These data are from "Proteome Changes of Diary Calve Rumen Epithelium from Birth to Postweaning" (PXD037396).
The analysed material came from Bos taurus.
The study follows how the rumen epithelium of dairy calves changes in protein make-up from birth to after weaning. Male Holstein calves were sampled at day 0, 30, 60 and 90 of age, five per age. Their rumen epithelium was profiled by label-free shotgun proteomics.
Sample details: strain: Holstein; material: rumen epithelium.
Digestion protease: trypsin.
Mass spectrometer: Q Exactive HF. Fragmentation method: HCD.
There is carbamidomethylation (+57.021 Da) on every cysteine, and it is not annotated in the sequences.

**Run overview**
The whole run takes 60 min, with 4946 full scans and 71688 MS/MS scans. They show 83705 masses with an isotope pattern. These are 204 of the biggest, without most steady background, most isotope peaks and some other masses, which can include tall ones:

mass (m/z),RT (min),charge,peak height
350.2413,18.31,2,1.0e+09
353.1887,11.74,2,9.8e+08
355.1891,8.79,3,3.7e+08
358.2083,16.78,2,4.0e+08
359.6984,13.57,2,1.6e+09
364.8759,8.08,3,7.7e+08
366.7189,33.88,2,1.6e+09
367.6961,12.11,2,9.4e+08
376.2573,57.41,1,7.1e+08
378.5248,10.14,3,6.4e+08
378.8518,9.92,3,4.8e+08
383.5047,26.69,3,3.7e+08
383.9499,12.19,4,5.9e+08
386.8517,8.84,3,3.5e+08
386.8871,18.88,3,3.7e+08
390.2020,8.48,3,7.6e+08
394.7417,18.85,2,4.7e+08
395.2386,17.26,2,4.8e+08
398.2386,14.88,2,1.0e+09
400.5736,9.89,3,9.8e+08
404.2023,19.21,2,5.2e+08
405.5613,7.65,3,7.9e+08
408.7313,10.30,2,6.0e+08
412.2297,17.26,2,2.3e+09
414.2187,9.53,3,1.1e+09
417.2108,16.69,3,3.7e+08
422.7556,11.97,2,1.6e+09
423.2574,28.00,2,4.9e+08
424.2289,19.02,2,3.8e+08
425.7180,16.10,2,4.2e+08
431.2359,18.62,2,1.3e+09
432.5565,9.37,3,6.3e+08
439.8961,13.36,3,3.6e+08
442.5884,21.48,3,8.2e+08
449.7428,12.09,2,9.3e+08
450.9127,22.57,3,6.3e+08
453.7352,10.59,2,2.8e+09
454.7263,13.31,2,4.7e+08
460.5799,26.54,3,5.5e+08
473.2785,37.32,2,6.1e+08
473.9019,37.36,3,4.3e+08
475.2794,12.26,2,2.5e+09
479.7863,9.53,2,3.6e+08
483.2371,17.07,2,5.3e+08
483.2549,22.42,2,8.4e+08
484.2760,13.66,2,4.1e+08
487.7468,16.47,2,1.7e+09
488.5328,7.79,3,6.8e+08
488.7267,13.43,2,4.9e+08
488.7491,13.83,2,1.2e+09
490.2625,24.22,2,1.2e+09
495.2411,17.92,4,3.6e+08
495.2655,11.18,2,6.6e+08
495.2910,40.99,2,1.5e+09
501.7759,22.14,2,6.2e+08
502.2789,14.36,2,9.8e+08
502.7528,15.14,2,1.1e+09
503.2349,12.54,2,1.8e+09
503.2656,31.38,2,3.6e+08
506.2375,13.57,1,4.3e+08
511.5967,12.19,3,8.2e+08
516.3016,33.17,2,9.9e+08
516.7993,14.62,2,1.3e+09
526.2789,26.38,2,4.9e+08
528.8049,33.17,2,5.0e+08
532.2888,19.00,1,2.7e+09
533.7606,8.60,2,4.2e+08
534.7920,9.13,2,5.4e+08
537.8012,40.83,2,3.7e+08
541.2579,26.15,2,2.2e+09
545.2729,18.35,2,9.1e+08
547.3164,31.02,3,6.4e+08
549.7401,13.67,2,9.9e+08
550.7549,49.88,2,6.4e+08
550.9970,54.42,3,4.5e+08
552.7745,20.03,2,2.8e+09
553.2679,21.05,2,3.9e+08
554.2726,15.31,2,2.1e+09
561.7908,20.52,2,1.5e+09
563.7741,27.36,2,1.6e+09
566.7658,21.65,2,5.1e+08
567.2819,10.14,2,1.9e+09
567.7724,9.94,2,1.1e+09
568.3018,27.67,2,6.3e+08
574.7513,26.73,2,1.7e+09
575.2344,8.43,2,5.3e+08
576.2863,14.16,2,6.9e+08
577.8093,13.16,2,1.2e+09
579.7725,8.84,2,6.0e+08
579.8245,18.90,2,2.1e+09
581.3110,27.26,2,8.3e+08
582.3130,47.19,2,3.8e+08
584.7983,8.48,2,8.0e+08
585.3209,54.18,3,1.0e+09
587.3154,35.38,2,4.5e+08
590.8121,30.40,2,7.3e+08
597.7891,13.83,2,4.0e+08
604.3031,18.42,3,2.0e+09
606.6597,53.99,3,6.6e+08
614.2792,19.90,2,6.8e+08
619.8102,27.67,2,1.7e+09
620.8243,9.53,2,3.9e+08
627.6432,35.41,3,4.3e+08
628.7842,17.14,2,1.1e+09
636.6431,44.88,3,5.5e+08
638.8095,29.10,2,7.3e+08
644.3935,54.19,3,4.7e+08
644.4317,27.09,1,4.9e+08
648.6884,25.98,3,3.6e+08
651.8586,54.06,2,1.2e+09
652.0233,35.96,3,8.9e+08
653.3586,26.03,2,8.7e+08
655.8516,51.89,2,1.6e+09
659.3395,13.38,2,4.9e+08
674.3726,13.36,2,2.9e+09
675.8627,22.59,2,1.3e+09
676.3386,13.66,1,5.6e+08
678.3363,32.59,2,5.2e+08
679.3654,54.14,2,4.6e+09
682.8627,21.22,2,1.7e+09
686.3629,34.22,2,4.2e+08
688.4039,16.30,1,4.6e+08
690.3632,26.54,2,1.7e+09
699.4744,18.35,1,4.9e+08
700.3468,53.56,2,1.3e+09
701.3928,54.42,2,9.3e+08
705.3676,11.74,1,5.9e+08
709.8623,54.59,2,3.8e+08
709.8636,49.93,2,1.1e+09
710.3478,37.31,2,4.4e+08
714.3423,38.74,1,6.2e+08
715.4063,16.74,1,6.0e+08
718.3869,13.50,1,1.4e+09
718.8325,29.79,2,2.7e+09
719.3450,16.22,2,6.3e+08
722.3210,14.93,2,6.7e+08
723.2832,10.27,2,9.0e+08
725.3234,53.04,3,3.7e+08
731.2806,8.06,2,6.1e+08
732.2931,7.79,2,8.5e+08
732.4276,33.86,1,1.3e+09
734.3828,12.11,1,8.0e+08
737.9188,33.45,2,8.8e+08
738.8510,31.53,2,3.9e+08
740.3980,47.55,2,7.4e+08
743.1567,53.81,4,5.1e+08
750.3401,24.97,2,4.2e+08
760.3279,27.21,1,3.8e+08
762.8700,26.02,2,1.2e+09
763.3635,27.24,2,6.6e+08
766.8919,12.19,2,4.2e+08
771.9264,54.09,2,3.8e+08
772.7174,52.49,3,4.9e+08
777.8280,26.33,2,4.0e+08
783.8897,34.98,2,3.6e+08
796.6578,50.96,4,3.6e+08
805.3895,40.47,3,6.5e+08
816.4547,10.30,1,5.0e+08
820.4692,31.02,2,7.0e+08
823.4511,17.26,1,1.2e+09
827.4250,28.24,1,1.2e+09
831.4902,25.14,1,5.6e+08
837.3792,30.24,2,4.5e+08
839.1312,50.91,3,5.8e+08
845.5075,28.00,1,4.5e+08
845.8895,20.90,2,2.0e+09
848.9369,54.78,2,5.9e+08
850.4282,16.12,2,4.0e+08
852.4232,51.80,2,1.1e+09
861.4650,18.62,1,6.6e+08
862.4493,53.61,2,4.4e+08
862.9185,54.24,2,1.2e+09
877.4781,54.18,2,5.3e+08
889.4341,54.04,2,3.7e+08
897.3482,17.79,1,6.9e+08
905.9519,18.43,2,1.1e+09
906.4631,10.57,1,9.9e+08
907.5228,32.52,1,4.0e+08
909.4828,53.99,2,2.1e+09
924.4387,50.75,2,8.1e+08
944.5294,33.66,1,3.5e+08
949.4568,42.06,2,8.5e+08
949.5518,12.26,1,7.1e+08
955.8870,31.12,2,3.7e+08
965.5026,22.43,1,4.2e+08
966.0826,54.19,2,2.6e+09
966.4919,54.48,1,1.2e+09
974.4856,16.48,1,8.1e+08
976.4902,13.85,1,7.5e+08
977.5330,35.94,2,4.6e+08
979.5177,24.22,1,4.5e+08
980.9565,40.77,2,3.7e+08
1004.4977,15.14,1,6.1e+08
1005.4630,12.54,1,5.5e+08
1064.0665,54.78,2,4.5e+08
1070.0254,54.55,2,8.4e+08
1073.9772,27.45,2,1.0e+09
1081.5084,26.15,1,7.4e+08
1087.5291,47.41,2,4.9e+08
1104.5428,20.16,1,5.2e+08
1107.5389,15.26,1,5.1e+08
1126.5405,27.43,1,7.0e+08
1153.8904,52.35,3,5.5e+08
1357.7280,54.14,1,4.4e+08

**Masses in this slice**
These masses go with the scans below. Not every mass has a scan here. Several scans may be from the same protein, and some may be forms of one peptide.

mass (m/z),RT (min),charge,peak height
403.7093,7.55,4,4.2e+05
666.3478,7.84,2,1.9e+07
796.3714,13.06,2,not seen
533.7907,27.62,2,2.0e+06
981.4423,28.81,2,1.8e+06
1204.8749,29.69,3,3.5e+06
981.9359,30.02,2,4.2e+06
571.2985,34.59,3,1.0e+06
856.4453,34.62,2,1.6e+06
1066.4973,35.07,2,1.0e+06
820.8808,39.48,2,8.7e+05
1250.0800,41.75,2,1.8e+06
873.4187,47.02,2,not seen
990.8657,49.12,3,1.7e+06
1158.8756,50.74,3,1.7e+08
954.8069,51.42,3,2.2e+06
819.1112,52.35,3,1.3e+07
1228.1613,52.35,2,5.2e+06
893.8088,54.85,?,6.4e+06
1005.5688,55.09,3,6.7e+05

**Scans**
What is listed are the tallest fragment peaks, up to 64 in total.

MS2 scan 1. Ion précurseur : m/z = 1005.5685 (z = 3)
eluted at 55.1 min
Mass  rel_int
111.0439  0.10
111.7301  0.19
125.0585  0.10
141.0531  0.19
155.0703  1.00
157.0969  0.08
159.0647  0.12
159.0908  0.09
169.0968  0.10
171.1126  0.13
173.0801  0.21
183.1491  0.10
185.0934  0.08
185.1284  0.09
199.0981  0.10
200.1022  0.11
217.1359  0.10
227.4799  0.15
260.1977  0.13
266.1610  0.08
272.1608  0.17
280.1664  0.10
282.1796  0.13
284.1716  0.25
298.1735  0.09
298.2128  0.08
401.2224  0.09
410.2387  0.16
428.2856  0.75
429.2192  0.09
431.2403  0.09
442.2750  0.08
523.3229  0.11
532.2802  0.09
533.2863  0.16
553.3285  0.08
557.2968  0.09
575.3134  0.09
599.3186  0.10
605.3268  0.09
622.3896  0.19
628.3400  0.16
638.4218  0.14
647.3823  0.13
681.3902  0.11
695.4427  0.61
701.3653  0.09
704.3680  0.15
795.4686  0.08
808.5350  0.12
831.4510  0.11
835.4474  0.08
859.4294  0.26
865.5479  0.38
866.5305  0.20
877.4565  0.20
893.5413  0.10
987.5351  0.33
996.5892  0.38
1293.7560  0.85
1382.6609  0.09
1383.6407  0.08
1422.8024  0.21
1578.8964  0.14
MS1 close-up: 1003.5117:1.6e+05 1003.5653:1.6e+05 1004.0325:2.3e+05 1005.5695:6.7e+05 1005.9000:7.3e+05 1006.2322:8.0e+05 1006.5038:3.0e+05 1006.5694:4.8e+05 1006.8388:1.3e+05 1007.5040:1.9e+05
What each peak is: 159.0908 -> imm. W, 171.1126 -> b2, 260.1977 -> y2, 272.1608 -> b3, 280.1664 -> internal-PSI-18, 282.1796 -> internal-PLA, 298.1735 -> internal-PSI, 410.2387 -> internal-PLAQ, 428.2856 -> y4, 523.3229 -> internal-PLAQI, 553.3285 -> b6, 599.3186 -> internal-PSIMGI, 622.3896 -> internal-PLAQIV, 638.4218 -> y6, 647.3823 -> y13(2+), 681.3902 -> b7, 695.4427 -> y7, 808.5350 -> y8, 865.5479 -> y9, 893.5413 -> b9, 996.5892 -> y10, 1293.7560 -> y13, 1422.8024 -> y14, 1578.8964 -> y16
Proposed peptide: GLTPLAQIVSWAQAGVEPSIMGIGPIPAIK - 99%
Protein: Acetyl-Coenzyme A acetyltransferase 2 (ACAT2, Q1JPB6)

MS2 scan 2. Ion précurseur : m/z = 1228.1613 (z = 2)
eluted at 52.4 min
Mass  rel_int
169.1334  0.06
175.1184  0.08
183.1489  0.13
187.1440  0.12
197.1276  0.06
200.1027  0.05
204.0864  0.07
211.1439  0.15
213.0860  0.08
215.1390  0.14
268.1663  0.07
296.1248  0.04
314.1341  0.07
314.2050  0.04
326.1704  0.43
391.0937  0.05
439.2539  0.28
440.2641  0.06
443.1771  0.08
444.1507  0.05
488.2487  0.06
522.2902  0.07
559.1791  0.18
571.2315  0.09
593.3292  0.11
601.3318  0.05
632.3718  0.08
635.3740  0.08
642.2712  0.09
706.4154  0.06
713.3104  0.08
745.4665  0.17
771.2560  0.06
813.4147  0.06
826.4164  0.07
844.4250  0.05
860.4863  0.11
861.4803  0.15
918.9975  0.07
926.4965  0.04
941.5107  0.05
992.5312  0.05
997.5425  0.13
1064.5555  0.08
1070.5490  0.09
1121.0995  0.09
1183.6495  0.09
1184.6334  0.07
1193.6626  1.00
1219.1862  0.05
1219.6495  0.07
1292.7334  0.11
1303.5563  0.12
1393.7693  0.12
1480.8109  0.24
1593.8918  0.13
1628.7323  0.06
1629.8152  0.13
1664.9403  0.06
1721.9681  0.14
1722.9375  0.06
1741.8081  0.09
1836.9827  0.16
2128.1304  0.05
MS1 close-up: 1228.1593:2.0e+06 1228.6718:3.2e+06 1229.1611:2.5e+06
What each peak is: 175.1184 -> y1, 187.1440 -> a2, 197.1276 -> b2-18, 215.1390 -> b2, 314.2050 -> internal-TVI, 601.3318 -> b6-18, 632.3718 -> y6, 745.4665 -> y7, 844.4250 -> b9-18, 860.4863 -> y8, 861.4803 -> y17(2+), 918.9975 -> y18(2+), 992.5312 -> y19(2+), 997.5425 -> y9, 1064.5555 -> y21(2+), 1121.0995 -> y22(2+), 1193.6626 -> y11, 1219.6495 -> precursor-17(2+), 1292.7334 -> y12, 1393.7693 -> y13, 1480.8109 -> y14, 1593.8918 -> y15, 1664.9403 -> y16, 1721.9681 -> y17, 1836.9827 -> y18, 2128.1304 -> y21
Proposed peptide: TIIGSFN(deam)GALSTVPVHDLGSTVIR - 98%
Protein: Acetyl-Coenzyme A acetyltransferase 2 (ACAT2, Q1JPB6)

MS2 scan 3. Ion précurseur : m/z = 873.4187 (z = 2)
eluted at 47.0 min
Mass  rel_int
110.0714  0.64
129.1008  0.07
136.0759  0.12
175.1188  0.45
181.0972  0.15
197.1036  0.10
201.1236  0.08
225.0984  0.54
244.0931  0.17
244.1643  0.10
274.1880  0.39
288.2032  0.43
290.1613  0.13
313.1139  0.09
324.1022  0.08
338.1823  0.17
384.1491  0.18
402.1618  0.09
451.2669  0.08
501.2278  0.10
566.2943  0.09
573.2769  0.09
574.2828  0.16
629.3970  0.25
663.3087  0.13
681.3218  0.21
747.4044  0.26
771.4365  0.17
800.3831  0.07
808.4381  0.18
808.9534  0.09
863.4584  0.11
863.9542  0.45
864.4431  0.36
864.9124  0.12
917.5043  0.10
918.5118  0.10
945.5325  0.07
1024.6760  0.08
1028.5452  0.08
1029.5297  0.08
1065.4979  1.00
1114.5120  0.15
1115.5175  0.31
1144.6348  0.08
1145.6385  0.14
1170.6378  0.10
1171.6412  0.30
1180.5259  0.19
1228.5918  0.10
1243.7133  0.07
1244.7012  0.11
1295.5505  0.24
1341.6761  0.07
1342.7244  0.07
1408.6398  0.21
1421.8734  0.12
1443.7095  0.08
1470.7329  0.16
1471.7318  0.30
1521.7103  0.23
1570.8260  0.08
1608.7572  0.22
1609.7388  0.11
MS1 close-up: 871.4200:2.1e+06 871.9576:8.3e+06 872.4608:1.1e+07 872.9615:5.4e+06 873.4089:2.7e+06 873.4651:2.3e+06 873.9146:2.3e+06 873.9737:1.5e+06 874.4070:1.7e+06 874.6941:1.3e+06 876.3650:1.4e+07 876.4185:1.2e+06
What each peak is: 110.0714 -> imm. H, 136.0759 -> imm. Y, 175.1188 -> y1, 197.1036 -> a2, 201.1236 -> internal-SL, 225.0984 -> b2, 288.2032 -> y2, 338.1823 -> b3, 451.2669 -> b4, 566.2943 -> b5, 663.3087 -> b6-18, 681.3218 -> b6, 1065.4979 -> y8, 1180.5259 -> y9, 1295.5505 -> y10, 1408.6398 -> y11, 1521.7103 -> y12, 1608.7572 -> y13
Proposed peptide: HSLLDDPYWSEDLR - 90%
Protein: Sad1 and UNC84 domain containing 2 (SUN2, F6PTU3)
Apparently also in the isolation window: DQSAVVVQGLPEGVAFK (2+), giving 244.0931 -> b2, 402.1618 -> b4, 501.2278 -> b5, 747.4044 -> y7, 917.5043 -> y9, 1144.6348 -> y11, 1243.7133 -> y12

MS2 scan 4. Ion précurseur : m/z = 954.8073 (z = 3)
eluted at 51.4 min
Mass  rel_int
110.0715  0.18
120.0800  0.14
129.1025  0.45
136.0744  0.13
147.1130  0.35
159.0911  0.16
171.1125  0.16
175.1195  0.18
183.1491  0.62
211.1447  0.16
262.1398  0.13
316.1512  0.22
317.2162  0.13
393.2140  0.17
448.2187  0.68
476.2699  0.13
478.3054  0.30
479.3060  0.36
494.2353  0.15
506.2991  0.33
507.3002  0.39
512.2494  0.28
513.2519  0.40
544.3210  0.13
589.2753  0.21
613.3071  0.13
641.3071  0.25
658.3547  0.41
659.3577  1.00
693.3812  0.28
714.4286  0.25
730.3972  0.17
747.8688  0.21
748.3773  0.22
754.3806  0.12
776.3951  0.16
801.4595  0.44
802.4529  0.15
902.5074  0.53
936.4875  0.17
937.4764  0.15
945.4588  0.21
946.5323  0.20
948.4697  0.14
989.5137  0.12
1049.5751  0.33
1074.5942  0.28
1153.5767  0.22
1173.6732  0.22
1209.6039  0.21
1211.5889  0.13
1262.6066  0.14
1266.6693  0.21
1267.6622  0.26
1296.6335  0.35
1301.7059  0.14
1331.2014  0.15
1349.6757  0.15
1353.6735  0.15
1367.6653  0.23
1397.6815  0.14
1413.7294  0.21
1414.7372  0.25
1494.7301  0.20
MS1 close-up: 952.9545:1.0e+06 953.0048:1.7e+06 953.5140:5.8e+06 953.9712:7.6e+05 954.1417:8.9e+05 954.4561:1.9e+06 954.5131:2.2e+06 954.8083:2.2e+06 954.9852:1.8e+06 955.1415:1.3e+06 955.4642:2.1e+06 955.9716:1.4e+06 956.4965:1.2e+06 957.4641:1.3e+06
What each peak is: 110.0715 -> imm. H, 120.0800 -> imm. F, 129.1025 -> a2, 136.0744 -> imm. Y, 175.1195 -> y1, 544.3210 -> y5, 714.4286 -> y7, 747.8688 -> y14(2+), 748.3773 -> y14(2+) M+1, 801.4595 -> y8, 902.5074 -> y9, 948.4697 -> precursor-18(3+), 989.5137 -> b12, 1049.5751 -> y10, 1153.5767 -> y22-17(2+), 1209.6039 -> y11, 1262.6066 -> b15-18, 1296.6335 -> y12, 1349.6757 -> b16-18, 1367.6653 -> b16, 1397.6815 -> y13, 1494.7301 -> y14
Proposed peptide: GVGGGGGPLSHLYAGSPTSCFTSGLQAGLR as its M+1 isotope - 90%
Protein: Ribonucleoprotein PTB-binding 1 (RAVER1, A0A3Q1MGH1)

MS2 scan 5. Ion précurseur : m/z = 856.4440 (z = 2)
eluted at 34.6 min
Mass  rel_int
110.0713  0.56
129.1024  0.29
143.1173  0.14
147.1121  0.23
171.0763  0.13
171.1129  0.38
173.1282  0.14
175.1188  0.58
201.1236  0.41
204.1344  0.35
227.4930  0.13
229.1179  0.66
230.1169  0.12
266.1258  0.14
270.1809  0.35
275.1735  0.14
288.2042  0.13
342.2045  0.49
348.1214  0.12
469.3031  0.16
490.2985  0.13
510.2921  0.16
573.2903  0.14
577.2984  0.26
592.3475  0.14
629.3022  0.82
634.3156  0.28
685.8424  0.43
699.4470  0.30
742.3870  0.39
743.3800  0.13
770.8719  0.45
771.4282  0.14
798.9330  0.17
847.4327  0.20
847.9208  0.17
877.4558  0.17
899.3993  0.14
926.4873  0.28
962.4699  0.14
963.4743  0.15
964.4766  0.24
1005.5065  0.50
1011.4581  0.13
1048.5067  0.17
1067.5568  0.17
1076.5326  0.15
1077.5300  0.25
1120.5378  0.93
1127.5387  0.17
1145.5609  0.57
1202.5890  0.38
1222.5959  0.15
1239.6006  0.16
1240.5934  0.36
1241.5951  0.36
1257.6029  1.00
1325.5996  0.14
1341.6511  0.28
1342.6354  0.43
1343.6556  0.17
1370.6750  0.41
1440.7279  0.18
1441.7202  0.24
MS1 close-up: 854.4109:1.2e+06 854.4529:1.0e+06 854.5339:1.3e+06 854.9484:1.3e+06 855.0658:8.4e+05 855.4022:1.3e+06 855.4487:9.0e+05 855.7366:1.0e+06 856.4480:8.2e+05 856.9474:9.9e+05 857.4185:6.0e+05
What each peak is: 110.0713 -> imm. H, 175.1188 -> y1, 201.1236 -> a2, 229.1179 -> b2, 288.2042 -> y2, 342.2045 -> b3, 490.2985 -> y4, 592.3475 -> b5, 629.3022 -> y10(2+), 685.8424 -> y11(2+), 742.3870 -> y12(2+), 798.9330 -> y13(2+), 847.4327 -> precursor-18(2+), 847.9208 -> precursor-17(2+), 877.4558 -> y7, 1005.5065 -> y8, 1120.5378 -> y9, 1222.5959 -> b10, 1239.6006 -> y10-18, 1240.5934 -> y10-17, 1241.5951 -> y10-17 M+1, 1257.6029 -> y10, 1370.6750 -> y11
Proposed peptide: DLLLHDQCQVTTLR - 99%
Protein: NLR family member X1 (NLRX1, A7MB19)

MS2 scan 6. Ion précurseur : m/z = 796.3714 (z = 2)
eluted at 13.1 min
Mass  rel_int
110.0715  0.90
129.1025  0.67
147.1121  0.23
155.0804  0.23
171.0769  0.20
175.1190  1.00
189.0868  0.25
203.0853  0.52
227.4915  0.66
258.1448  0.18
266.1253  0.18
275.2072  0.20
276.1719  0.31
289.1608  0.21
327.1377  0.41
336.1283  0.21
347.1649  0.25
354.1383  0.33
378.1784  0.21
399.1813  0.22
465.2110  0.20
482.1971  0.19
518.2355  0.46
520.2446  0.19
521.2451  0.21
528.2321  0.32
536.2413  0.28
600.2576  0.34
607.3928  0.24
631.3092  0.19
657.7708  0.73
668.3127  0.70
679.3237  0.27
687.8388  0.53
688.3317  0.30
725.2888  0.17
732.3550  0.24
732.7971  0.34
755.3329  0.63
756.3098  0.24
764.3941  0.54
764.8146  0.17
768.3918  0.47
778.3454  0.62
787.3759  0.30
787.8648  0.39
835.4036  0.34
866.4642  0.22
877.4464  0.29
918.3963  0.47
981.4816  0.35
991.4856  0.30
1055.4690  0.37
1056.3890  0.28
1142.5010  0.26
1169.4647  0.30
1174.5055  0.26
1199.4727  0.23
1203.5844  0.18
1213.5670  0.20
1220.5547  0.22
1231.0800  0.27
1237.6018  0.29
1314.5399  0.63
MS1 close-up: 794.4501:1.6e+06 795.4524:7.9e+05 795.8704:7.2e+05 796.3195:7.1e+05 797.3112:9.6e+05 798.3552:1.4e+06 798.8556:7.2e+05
What each peak is: 110.0715 -> imm. H, 129.1025 -> y1-18, 147.1121 -> y1, 189.0868 -> a2, 275.2072 -> y2, 336.1283 -> b3-18, 354.1383 -> b3, 482.1971 -> b4, 679.3237 -> y11-17(2+), 687.8388 -> y11(2+), 725.2888 -> b6, 866.4642 -> y7, 981.4816 -> y8, 1056.3890 -> b9, 1169.4647 -> b10, 1237.6018 -> y10
Proposed peptide: SEHQQDSEDLFKK as its M+1 isotope - 99%
Protein: Sad1 and UNC84 domain containing 2 (SUN2, F6PTU3)

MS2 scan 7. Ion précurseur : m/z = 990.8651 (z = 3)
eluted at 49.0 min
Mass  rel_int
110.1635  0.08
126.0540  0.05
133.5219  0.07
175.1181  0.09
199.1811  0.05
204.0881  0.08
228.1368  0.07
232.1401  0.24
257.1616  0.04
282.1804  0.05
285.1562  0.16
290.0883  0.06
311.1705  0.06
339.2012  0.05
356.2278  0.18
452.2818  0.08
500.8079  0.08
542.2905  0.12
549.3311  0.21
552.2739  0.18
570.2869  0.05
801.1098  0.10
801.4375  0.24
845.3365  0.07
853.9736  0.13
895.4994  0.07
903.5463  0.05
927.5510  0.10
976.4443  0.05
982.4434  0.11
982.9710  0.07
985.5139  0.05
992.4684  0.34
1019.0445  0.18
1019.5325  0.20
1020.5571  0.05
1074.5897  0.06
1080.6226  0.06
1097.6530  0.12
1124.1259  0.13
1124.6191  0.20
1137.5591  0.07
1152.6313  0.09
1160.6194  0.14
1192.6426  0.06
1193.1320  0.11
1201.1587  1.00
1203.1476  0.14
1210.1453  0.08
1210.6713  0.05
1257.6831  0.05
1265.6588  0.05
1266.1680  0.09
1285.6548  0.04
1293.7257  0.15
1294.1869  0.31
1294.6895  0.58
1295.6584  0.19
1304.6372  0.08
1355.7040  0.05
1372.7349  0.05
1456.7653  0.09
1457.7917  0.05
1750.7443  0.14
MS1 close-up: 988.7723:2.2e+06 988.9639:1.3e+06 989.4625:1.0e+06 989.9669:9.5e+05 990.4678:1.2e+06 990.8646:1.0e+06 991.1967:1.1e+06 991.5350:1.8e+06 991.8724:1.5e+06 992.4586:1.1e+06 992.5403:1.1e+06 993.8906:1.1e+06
What each peak is: 175.1181 -> y1, 228.1368 -> b3, 257.1616 -> a4, 282.1804 -> internal-PAL, 285.1562 -> b4, 452.2818 -> y8(2+), 500.8079 -> y9(2+), 542.2905 -> a7, 549.3311 -> y10(2+), 552.2739 -> b7-18, 570.2869 -> b7, 903.5463 -> y8, 1019.0445 -> y22(2+), 1080.6226 -> y10-17, 1097.6530 -> y10, 1124.1259 -> y24(2+), 1124.6191 -> y24(2+) M+1, 1152.6313 -> y25(2+), 1192.6426 -> y26-17(2+), 1201.1587 -> y26(2+), 1265.6588 -> y27(2+), 1266.1680 -> y27(2+) M+1, 1285.6548 -> y28-17(2+), 1294.1869 -> y28(2+), 1294.6895 -> y28(2+) M+1
Proposed peptide: GGLGVGEPGPLGGGGAGGPQMGLPPPPPALRPR - 90%
Protein: GIPC PDZ domain containing family member 1 (GIPC1, E1BJQ7)

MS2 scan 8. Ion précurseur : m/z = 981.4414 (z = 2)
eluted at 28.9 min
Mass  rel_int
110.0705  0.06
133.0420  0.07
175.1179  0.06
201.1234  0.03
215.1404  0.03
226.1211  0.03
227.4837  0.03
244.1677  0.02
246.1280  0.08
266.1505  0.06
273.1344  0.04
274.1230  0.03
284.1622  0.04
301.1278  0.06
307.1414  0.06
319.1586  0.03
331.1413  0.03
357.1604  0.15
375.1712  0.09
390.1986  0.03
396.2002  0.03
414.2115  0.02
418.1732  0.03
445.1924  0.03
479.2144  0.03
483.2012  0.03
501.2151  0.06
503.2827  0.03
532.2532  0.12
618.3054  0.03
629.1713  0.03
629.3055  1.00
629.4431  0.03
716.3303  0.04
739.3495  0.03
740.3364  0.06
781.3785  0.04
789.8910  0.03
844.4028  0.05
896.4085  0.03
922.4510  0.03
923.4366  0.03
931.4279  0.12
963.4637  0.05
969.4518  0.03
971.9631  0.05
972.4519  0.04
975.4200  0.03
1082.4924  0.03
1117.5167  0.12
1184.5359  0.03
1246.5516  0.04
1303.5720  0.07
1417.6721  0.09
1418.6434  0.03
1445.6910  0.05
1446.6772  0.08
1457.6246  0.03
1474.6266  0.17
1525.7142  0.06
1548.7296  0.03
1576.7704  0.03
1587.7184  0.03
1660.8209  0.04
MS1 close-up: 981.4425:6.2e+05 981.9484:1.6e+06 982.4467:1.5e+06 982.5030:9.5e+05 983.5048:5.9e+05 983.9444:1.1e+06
What each peak is: 133.0420 -> imm. C(cam), 215.1404 -> b2, 246.1280 -> internal-CI-28, 274.1230 -> internal-CI, 307.1414 -> y2, 331.1413 -> internal-CIG, 357.1604 -> b3-18, 375.1712 -> b3, 418.1732 -> y3-17, 483.2012 -> internal-PPQC, 532.2532 -> y4, 629.3055 -> y5, 716.3303 -> b7, 740.3364 -> y6-17, 844.4028 -> y7, 931.4279 -> y8, 972.4519 -> precursor-18(2+), 1117.5167 -> y9, 1246.5516 -> y10, 1303.5720 -> y11, 1457.6246 -> y13-17, 1474.6266 -> y13, 1587.7184 -> y14
Proposed peptide: LTCIGNGEWSSQPPQCK - 99%
Protein: Membrane cofactor protein (CD46, F1N4W4)

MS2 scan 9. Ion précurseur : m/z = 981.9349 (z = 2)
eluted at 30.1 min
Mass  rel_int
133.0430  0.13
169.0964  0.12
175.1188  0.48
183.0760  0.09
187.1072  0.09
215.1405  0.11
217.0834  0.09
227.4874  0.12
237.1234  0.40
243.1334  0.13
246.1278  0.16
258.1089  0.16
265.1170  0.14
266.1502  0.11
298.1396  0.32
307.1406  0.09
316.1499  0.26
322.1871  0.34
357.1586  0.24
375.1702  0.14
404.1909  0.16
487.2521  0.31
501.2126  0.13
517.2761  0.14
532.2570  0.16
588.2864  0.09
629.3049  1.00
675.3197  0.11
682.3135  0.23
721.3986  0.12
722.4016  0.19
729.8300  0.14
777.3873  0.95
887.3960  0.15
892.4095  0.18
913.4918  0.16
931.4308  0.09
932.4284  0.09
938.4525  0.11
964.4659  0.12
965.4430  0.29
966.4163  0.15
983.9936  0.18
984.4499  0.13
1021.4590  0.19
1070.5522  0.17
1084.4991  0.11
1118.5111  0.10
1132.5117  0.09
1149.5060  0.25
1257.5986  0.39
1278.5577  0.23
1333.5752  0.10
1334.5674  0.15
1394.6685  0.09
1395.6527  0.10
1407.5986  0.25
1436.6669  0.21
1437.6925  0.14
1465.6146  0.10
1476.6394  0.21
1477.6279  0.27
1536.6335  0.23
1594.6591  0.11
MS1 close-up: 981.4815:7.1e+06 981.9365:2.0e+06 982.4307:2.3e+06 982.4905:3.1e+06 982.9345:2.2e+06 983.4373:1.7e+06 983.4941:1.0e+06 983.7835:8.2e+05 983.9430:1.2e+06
Relative to scan 8, the neutral mass is about 0.99 Da heavier. The peaks in common include scan 8's b2, b3, y2, y4, y5 and y8.
What each peak is: 133.0430 -> imm. C(cam), 215.1405 -> b2, 307.1406 -> y2, 357.1586 -> b3-18, 375.1702 -> b3, 532.2570 -> y4, 629.3049 -> y5, 931.4308 -> y8, 932.4284 -> y8 M+1, 1334.5674 -> b12
Proposed peptide: LTCIGN(deam)GEWSSQPPQCK - 70%; else LTCIGNGEWSSQ(deam)PPQCK - 10%
The fragments leave the site open.
Protein: Membrane cofactor protein (CD46, F1N4W4), if the peptide is right

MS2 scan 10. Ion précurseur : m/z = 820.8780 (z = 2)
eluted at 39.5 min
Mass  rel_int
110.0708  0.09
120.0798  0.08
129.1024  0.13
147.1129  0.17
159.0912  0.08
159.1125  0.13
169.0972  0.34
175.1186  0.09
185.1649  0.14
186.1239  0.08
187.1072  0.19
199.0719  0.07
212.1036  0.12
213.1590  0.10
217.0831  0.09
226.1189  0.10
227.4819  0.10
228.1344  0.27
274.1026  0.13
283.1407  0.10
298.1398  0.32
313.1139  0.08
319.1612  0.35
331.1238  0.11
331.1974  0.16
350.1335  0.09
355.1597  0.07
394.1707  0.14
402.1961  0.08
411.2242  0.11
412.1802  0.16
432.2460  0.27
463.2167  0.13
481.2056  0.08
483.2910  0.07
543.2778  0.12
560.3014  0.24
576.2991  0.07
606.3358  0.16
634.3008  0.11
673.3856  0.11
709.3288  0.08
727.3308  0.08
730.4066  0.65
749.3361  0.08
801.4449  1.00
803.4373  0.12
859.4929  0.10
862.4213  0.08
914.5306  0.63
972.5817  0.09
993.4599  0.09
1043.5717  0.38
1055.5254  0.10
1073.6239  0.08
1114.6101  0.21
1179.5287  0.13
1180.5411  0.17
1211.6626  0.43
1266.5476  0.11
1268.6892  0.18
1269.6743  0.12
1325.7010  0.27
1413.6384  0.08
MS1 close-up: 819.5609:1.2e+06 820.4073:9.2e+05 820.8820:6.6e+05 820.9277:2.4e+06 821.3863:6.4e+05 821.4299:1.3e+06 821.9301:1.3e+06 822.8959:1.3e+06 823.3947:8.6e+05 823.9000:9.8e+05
What each peak is: 120.0798 -> imm. F, 129.1024 -> y1-18, 147.1129 -> y1, 228.1344 -> b2, 331.1974 -> y3, 634.3008 -> y6, 749.3361 -> y7, 862.4213 -> y8, 993.4599 -> y9, 1179.5287 -> y11, 1180.5411 -> y11 M+1, 1266.5476 -> y12, 1413.6384 -> y13
Proposed peptide: LNFSGEMLDSTDPSK - 90%
Protein: NLR family member X1 (NLRX1, A7MB19)
Apparently also in the isolation window: VSEGGPAEIAGLQIGDK (2+), giving 187.1072 -> b2, 319.1612 -> y3, 432.2460 -> y4, 560.3014 -> y5, 673.3856 -> y6, 727.3308 -> b8, 730.4066 -> y7, 801.4449 -> y8, 914.5306 -> y9, 1043.5717 -> y10, 1114.6101 -> y11, 1211.6626 -> y12, 1268.6892 -> y13, 1325.7010 -> y14

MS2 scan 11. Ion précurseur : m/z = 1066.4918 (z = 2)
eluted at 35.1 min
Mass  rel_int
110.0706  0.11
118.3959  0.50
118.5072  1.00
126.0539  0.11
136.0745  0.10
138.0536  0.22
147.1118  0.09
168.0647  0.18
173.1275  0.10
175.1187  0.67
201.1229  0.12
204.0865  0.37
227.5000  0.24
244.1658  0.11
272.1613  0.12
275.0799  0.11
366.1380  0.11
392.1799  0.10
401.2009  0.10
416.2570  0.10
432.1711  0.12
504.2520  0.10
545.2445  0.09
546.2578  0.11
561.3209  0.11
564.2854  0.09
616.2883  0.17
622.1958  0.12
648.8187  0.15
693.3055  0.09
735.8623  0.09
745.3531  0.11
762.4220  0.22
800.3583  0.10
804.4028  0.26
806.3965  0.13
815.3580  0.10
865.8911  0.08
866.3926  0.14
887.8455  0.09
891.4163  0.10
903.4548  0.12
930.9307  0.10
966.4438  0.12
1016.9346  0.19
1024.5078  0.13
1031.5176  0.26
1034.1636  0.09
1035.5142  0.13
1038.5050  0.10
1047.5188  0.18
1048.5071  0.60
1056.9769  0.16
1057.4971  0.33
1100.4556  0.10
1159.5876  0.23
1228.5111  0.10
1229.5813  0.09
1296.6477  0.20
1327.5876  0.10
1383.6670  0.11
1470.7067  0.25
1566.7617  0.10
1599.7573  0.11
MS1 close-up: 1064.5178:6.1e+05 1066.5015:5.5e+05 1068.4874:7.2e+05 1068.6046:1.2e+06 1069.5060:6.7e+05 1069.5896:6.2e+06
What each peak is: 110.0706 -> imm. H, 173.1275 -> a2, 175.1187 -> y1, 201.1229 -> b2, 244.1658 -> a3, 272.1613 -> b3, 401.2009 -> b4, 416.2570 -> y3, 648.8187 -> y10(2+), 735.8623 -> y12(2+), 804.4028 -> y6, 865.8911 -> y14(2+), 866.3926 -> y14(2+) M+1, 903.4548 -> y7, 1031.5176 -> y8, 1056.9769 -> precursor-18(2+), 1057.4971 -> precursor-17(2+), 1100.4556 -> b10, 1159.5876 -> y9, 1228.5111 -> b11, 1296.6477 -> y10, 1327.5876 -> b12, 1383.6670 -> y11, 1470.7067 -> y12, 1599.7573 -> y13
Proposed peptide: SLAEMESSHQQVMQELQR as its M+1 isotope - 99%
Protein: TRIO and F-actin binding protein (TRIOBP, F6RV75)

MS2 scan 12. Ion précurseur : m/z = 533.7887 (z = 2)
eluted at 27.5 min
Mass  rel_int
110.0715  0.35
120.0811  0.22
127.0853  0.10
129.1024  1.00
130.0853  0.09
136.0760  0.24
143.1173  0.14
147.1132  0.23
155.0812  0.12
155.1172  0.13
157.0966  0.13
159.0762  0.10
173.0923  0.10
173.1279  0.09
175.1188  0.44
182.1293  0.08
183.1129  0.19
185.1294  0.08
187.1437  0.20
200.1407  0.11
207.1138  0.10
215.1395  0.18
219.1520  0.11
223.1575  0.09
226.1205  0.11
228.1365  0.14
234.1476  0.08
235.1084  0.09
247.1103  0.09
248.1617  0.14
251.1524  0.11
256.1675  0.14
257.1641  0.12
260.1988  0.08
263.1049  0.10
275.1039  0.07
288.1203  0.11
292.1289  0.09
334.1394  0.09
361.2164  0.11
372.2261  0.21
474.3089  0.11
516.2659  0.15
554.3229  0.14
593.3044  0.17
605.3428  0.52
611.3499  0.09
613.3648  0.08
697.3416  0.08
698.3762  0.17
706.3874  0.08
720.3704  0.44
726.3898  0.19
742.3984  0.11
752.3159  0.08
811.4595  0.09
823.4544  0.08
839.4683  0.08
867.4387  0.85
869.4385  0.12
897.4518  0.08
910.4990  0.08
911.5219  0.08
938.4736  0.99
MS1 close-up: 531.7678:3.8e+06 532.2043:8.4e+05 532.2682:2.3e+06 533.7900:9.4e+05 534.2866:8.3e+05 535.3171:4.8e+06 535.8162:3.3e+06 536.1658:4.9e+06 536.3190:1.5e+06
What each peak is: 120.0811 -> imm. F, 175.1188 -> y1, 182.1293 -> b2-18, 183.1129 -> b2-17, 200.1407 -> b2, 257.1641 -> y2-17, 334.1394 -> internal-AFD, 361.2164 -> y3, 474.3089 -> y4, 605.3428 -> y5, 720.3704 -> y6, 867.4387 -> y7, 938.4736 -> y8
Proposed peptide: KAFDMISVR - 99%
Protein: GIPC PDZ domain containing family member 1 (GIPC1, E1BJQ7)

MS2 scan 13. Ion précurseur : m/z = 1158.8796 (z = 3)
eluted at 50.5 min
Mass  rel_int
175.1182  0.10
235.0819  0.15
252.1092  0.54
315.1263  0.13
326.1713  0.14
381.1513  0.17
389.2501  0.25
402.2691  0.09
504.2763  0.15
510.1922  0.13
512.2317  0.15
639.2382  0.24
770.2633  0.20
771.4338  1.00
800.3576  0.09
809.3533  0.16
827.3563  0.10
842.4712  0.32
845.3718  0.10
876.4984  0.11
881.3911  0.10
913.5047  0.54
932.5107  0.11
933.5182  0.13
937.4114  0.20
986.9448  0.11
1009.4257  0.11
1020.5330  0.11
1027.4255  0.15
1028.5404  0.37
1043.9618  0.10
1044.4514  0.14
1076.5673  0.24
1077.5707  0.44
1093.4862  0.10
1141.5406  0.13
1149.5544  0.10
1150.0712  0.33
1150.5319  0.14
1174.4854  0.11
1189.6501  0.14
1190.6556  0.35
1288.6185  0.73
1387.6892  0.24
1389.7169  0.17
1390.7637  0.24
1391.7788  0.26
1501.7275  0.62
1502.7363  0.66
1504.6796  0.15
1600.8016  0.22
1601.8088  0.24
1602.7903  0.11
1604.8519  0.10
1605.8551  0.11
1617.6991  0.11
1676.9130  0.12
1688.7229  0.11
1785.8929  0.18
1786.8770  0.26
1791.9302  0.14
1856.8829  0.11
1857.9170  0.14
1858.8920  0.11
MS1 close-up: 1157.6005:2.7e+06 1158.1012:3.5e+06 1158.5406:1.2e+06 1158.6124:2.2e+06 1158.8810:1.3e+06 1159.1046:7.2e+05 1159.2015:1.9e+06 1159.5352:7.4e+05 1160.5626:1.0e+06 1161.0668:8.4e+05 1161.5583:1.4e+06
What each peak is: 175.1182 -> y1, 235.0819 -> b2-17, 252.1092 -> b2, 381.1513 -> b3, 389.2501 -> y3, 504.2763 -> y4, 510.1922 -> b4, 639.2382 -> b5, 770.2633 -> b6, 1027.4255 -> b8, 1174.4854 -> b9, 1602.7903 -> y15, 1858.8920 -> y18
Proposed peptide: NHEEEMKEFSNQLAGQVNVEM(ox)DAAPGVDLTR - 90%

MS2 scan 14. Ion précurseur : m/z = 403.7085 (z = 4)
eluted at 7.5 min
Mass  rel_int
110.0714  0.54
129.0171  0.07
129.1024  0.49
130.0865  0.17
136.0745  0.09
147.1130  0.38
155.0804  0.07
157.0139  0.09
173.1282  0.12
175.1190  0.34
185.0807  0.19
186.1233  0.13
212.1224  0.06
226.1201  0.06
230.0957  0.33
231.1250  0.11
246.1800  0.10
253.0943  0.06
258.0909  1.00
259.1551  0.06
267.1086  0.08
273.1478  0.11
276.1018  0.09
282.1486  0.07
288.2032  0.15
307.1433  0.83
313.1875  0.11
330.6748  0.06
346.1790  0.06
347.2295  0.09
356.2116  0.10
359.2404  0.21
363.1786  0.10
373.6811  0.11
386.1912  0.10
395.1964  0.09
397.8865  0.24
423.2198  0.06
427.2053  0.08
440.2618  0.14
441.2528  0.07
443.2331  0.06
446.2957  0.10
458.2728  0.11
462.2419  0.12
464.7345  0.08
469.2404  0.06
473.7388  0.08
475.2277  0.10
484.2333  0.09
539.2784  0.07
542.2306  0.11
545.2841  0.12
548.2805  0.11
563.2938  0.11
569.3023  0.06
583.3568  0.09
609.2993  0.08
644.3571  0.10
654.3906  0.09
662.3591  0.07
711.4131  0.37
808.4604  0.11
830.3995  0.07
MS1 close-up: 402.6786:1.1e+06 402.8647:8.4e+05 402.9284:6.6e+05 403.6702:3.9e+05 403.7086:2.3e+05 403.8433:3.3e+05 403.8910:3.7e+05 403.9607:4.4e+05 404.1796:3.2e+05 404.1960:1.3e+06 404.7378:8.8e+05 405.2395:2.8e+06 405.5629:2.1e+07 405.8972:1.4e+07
What each peak is: 110.0714 -> imm. H, 136.0745 -> imm. Y, 175.1190 -> y1, 212.1224 -> b4-18(2+), 346.1790 -> y4, 441.2528 -> b4, 443.2331 -> y5, 469.2404 -> y9(2+)
Proposed peptide: KQPSHPPPYHPGGGR - 70%
Protein: Dysferlin (DYSF, A6QQP7), if the peptide is right

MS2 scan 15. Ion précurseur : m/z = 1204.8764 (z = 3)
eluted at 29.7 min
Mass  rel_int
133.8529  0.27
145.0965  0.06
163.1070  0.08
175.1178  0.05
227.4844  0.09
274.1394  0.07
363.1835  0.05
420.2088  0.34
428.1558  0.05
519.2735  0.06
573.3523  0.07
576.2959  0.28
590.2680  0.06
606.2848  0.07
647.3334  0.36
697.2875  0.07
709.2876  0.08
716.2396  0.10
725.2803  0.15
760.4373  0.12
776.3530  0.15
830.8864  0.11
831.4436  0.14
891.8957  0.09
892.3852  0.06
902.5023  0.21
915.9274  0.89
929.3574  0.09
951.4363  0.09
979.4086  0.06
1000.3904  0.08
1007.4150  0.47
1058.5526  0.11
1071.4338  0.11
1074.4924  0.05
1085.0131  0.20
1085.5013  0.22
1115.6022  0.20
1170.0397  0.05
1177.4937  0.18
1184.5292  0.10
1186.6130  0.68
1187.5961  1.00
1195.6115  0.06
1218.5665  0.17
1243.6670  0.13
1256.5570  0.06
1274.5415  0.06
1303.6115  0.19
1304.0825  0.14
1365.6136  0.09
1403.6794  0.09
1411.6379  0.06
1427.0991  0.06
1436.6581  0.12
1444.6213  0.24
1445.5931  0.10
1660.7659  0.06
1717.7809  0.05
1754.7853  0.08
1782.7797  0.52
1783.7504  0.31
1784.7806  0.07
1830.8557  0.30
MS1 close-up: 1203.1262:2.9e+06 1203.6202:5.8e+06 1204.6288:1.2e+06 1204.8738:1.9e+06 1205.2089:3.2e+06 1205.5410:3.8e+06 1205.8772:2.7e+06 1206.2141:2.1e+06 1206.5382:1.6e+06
What each peak is: no ion series assigned
Proposed peptide: not identified

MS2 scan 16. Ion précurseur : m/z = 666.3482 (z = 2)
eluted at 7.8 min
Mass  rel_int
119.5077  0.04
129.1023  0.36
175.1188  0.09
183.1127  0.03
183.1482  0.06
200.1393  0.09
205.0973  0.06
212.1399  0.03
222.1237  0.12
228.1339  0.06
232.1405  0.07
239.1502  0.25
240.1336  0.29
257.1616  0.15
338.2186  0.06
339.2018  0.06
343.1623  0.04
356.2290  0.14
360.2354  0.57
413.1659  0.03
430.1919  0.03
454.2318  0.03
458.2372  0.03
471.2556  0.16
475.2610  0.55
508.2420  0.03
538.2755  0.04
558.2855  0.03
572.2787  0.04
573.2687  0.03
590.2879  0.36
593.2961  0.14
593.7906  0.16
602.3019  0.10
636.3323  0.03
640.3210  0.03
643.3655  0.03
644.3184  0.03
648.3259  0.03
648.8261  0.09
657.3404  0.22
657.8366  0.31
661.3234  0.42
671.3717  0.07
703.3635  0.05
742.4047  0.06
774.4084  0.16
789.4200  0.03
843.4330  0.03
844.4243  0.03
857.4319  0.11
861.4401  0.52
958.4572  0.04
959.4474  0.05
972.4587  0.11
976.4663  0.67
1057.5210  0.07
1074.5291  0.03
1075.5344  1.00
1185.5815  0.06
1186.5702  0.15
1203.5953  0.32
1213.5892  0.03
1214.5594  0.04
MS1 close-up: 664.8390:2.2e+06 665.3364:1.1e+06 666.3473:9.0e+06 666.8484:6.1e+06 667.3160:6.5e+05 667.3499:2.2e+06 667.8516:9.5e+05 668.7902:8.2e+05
What each peak is: 175.1188 -> y1, 200.1393 -> a2, 228.1339 -> b2, 343.1623 -> b3, 413.1659 -> b4-17, 430.1919 -> b4, 458.2372 -> y4-17, 475.2610 -> y4, 572.2787 -> y5-18, 590.2879 -> y5, 657.3404 -> precursor-18(2+), 657.8366 -> precursor-17(2+), 661.3234 -> y6, 671.3717 -> b6, 742.4047 -> b7, 789.4200 -> y7, 857.4319 -> b8
Proposed peptide: NLDSIKADVSNR - 45%; else NLDSIKAVDSNR - 30%
These differ by one swap of neighbours.
Apparently also in the isolation window: KQVDSLANDKGR (2+), giving 232.1405 -> y2, 257.1616 -> b2, 356.2290 -> b3, 360.2354 -> y3, 471.2556 -> b4, 558.2855 -> b5

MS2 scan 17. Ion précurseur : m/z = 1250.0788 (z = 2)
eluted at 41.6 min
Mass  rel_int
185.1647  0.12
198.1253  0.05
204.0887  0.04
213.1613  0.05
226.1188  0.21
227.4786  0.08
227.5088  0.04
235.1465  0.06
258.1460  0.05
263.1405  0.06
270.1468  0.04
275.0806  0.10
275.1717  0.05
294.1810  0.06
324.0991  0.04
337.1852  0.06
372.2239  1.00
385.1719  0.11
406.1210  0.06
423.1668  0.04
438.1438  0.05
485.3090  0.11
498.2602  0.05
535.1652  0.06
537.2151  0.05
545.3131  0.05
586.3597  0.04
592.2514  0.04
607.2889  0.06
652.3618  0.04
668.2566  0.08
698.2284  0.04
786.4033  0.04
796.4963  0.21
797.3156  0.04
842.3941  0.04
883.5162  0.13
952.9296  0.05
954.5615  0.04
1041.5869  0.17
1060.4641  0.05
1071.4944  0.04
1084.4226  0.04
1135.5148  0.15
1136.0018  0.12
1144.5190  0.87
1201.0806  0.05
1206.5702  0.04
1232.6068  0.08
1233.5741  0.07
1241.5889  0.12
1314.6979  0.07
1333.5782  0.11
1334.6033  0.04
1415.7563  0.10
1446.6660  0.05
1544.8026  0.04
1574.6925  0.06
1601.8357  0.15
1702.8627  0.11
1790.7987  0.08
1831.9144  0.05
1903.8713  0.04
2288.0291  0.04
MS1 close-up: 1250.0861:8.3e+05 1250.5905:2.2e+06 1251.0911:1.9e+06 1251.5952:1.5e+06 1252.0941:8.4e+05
What each peak is: 198.1253 -> internal-PQ-28, 226.1188 -> internal-PQ, 235.1465 -> a2, 258.1460 -> y2-17, 263.1405 -> b2, 275.0806 -> internal-CN, 275.1717 -> y2, 324.0991 -> internal-YC, 372.2239 -> y3, 406.1210 -> internal-CNM, 423.1668 -> b3, 438.1438 -> internal-YCN, 485.3090 -> y4, 535.1652 -> internal-CNME, 537.2151 -> b4, 586.3597 -> y5, 668.2566 -> b5, 796.4963 -> y7, 883.5162 -> y8, 954.5615 -> y9, 1041.5869 -> y10, 1084.4226 -> b9, 1241.5889 -> precursor-17(2+), 1314.6979 -> y12, 1415.7563 -> y13, 1544.8026 -> y14, 1601.8357 -> y15, 1702.8627 -> y16, 1831.9144 -> y17
Proposed peptide: VYCNMETGETCISASPLTIPQK - 99%
Protein: Collagen type III alpha 1 chain (COL3A1, Q08E14)

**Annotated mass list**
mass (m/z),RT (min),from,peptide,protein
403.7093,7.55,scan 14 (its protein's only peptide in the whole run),KQPSHPPPYHPGGGR (uncertain),"DYSF, if the peptide is right (rests on one peptide)"
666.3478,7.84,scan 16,NLDSIKADVSNR (only a guess),-
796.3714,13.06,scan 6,SEHQQDSEDLFKK as its M+1 isotope,SUN2
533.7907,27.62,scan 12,KAFDMISVR,GIPC1
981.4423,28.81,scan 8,LTCIGNGEWSSQPPQCK,CD46
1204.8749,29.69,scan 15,no label,-
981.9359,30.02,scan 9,LTCIGN(deam)GEWSSQPPQCK (uncertain),"CD46, if the peptide is right"
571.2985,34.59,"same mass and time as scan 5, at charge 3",DLLLHDQCQVTTLR,NLRX1
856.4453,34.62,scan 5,DLLLHDQCQVTTLR,NLRX1
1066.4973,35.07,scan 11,SLAEMESSHQQVMQELQR as its M+1 isotope,TRIOBP
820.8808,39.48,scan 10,LNFSGEMLDSTDPSK,NLRX1
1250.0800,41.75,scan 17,VYCNMETGETCISASPLTIPQK,COL3A1
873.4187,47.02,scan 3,HSLLDDPYWSEDLR,SUN2
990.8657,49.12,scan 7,GGLGVGEPGPLGGGGAGGPQMGLPPPPPALRPR,GIPC1
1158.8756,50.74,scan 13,NHEEEMKEFSNQLAGQVNVEM(ox)DAAPGVDLTR,-
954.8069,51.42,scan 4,GVGGGGGPLSHLYAGSPTSCFTSGLQAGLR as its M+1 isotope,RAVER1
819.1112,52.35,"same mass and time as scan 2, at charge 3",TIIGSFN(deam)GALSTVPVHDLGSTVIR,ACAT2
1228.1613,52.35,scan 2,TIIGSFN(deam)GALSTVPVHDLGSTVIR,ACAT2
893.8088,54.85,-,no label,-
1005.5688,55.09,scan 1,GLTPLAQIVSWAQAGVEPSIMGIGPIPAIK,ACAT2

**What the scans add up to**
- Scans 1 and 2: 2 peptides of Acetyl-Coenzyme A acetyltransferase 2 (ACAT2, Q1JPB6). These scans cover residues 16-39 and 273-302 of its 397 residues.
- Scans 3 and 6: 2 peptides of Sad1 and UNC84 domain containing 2 (SUN2, F6PTU3). These scans cover residues 194-207 and 472-484 of its 825 residues.
- Scans 5 and 10: 2 peptides of NLR family member X1 (NLRX1, A7MB19). These scans cover residues 402-416 and 770-783 of its 973 residues.
- Scans 7 and 12: 2 peptides of GIPC PDZ domain containing family member 1 (GIPC1, E1BJQ7). These scans cover residues 25-57 and 216-224 of its 333 residues.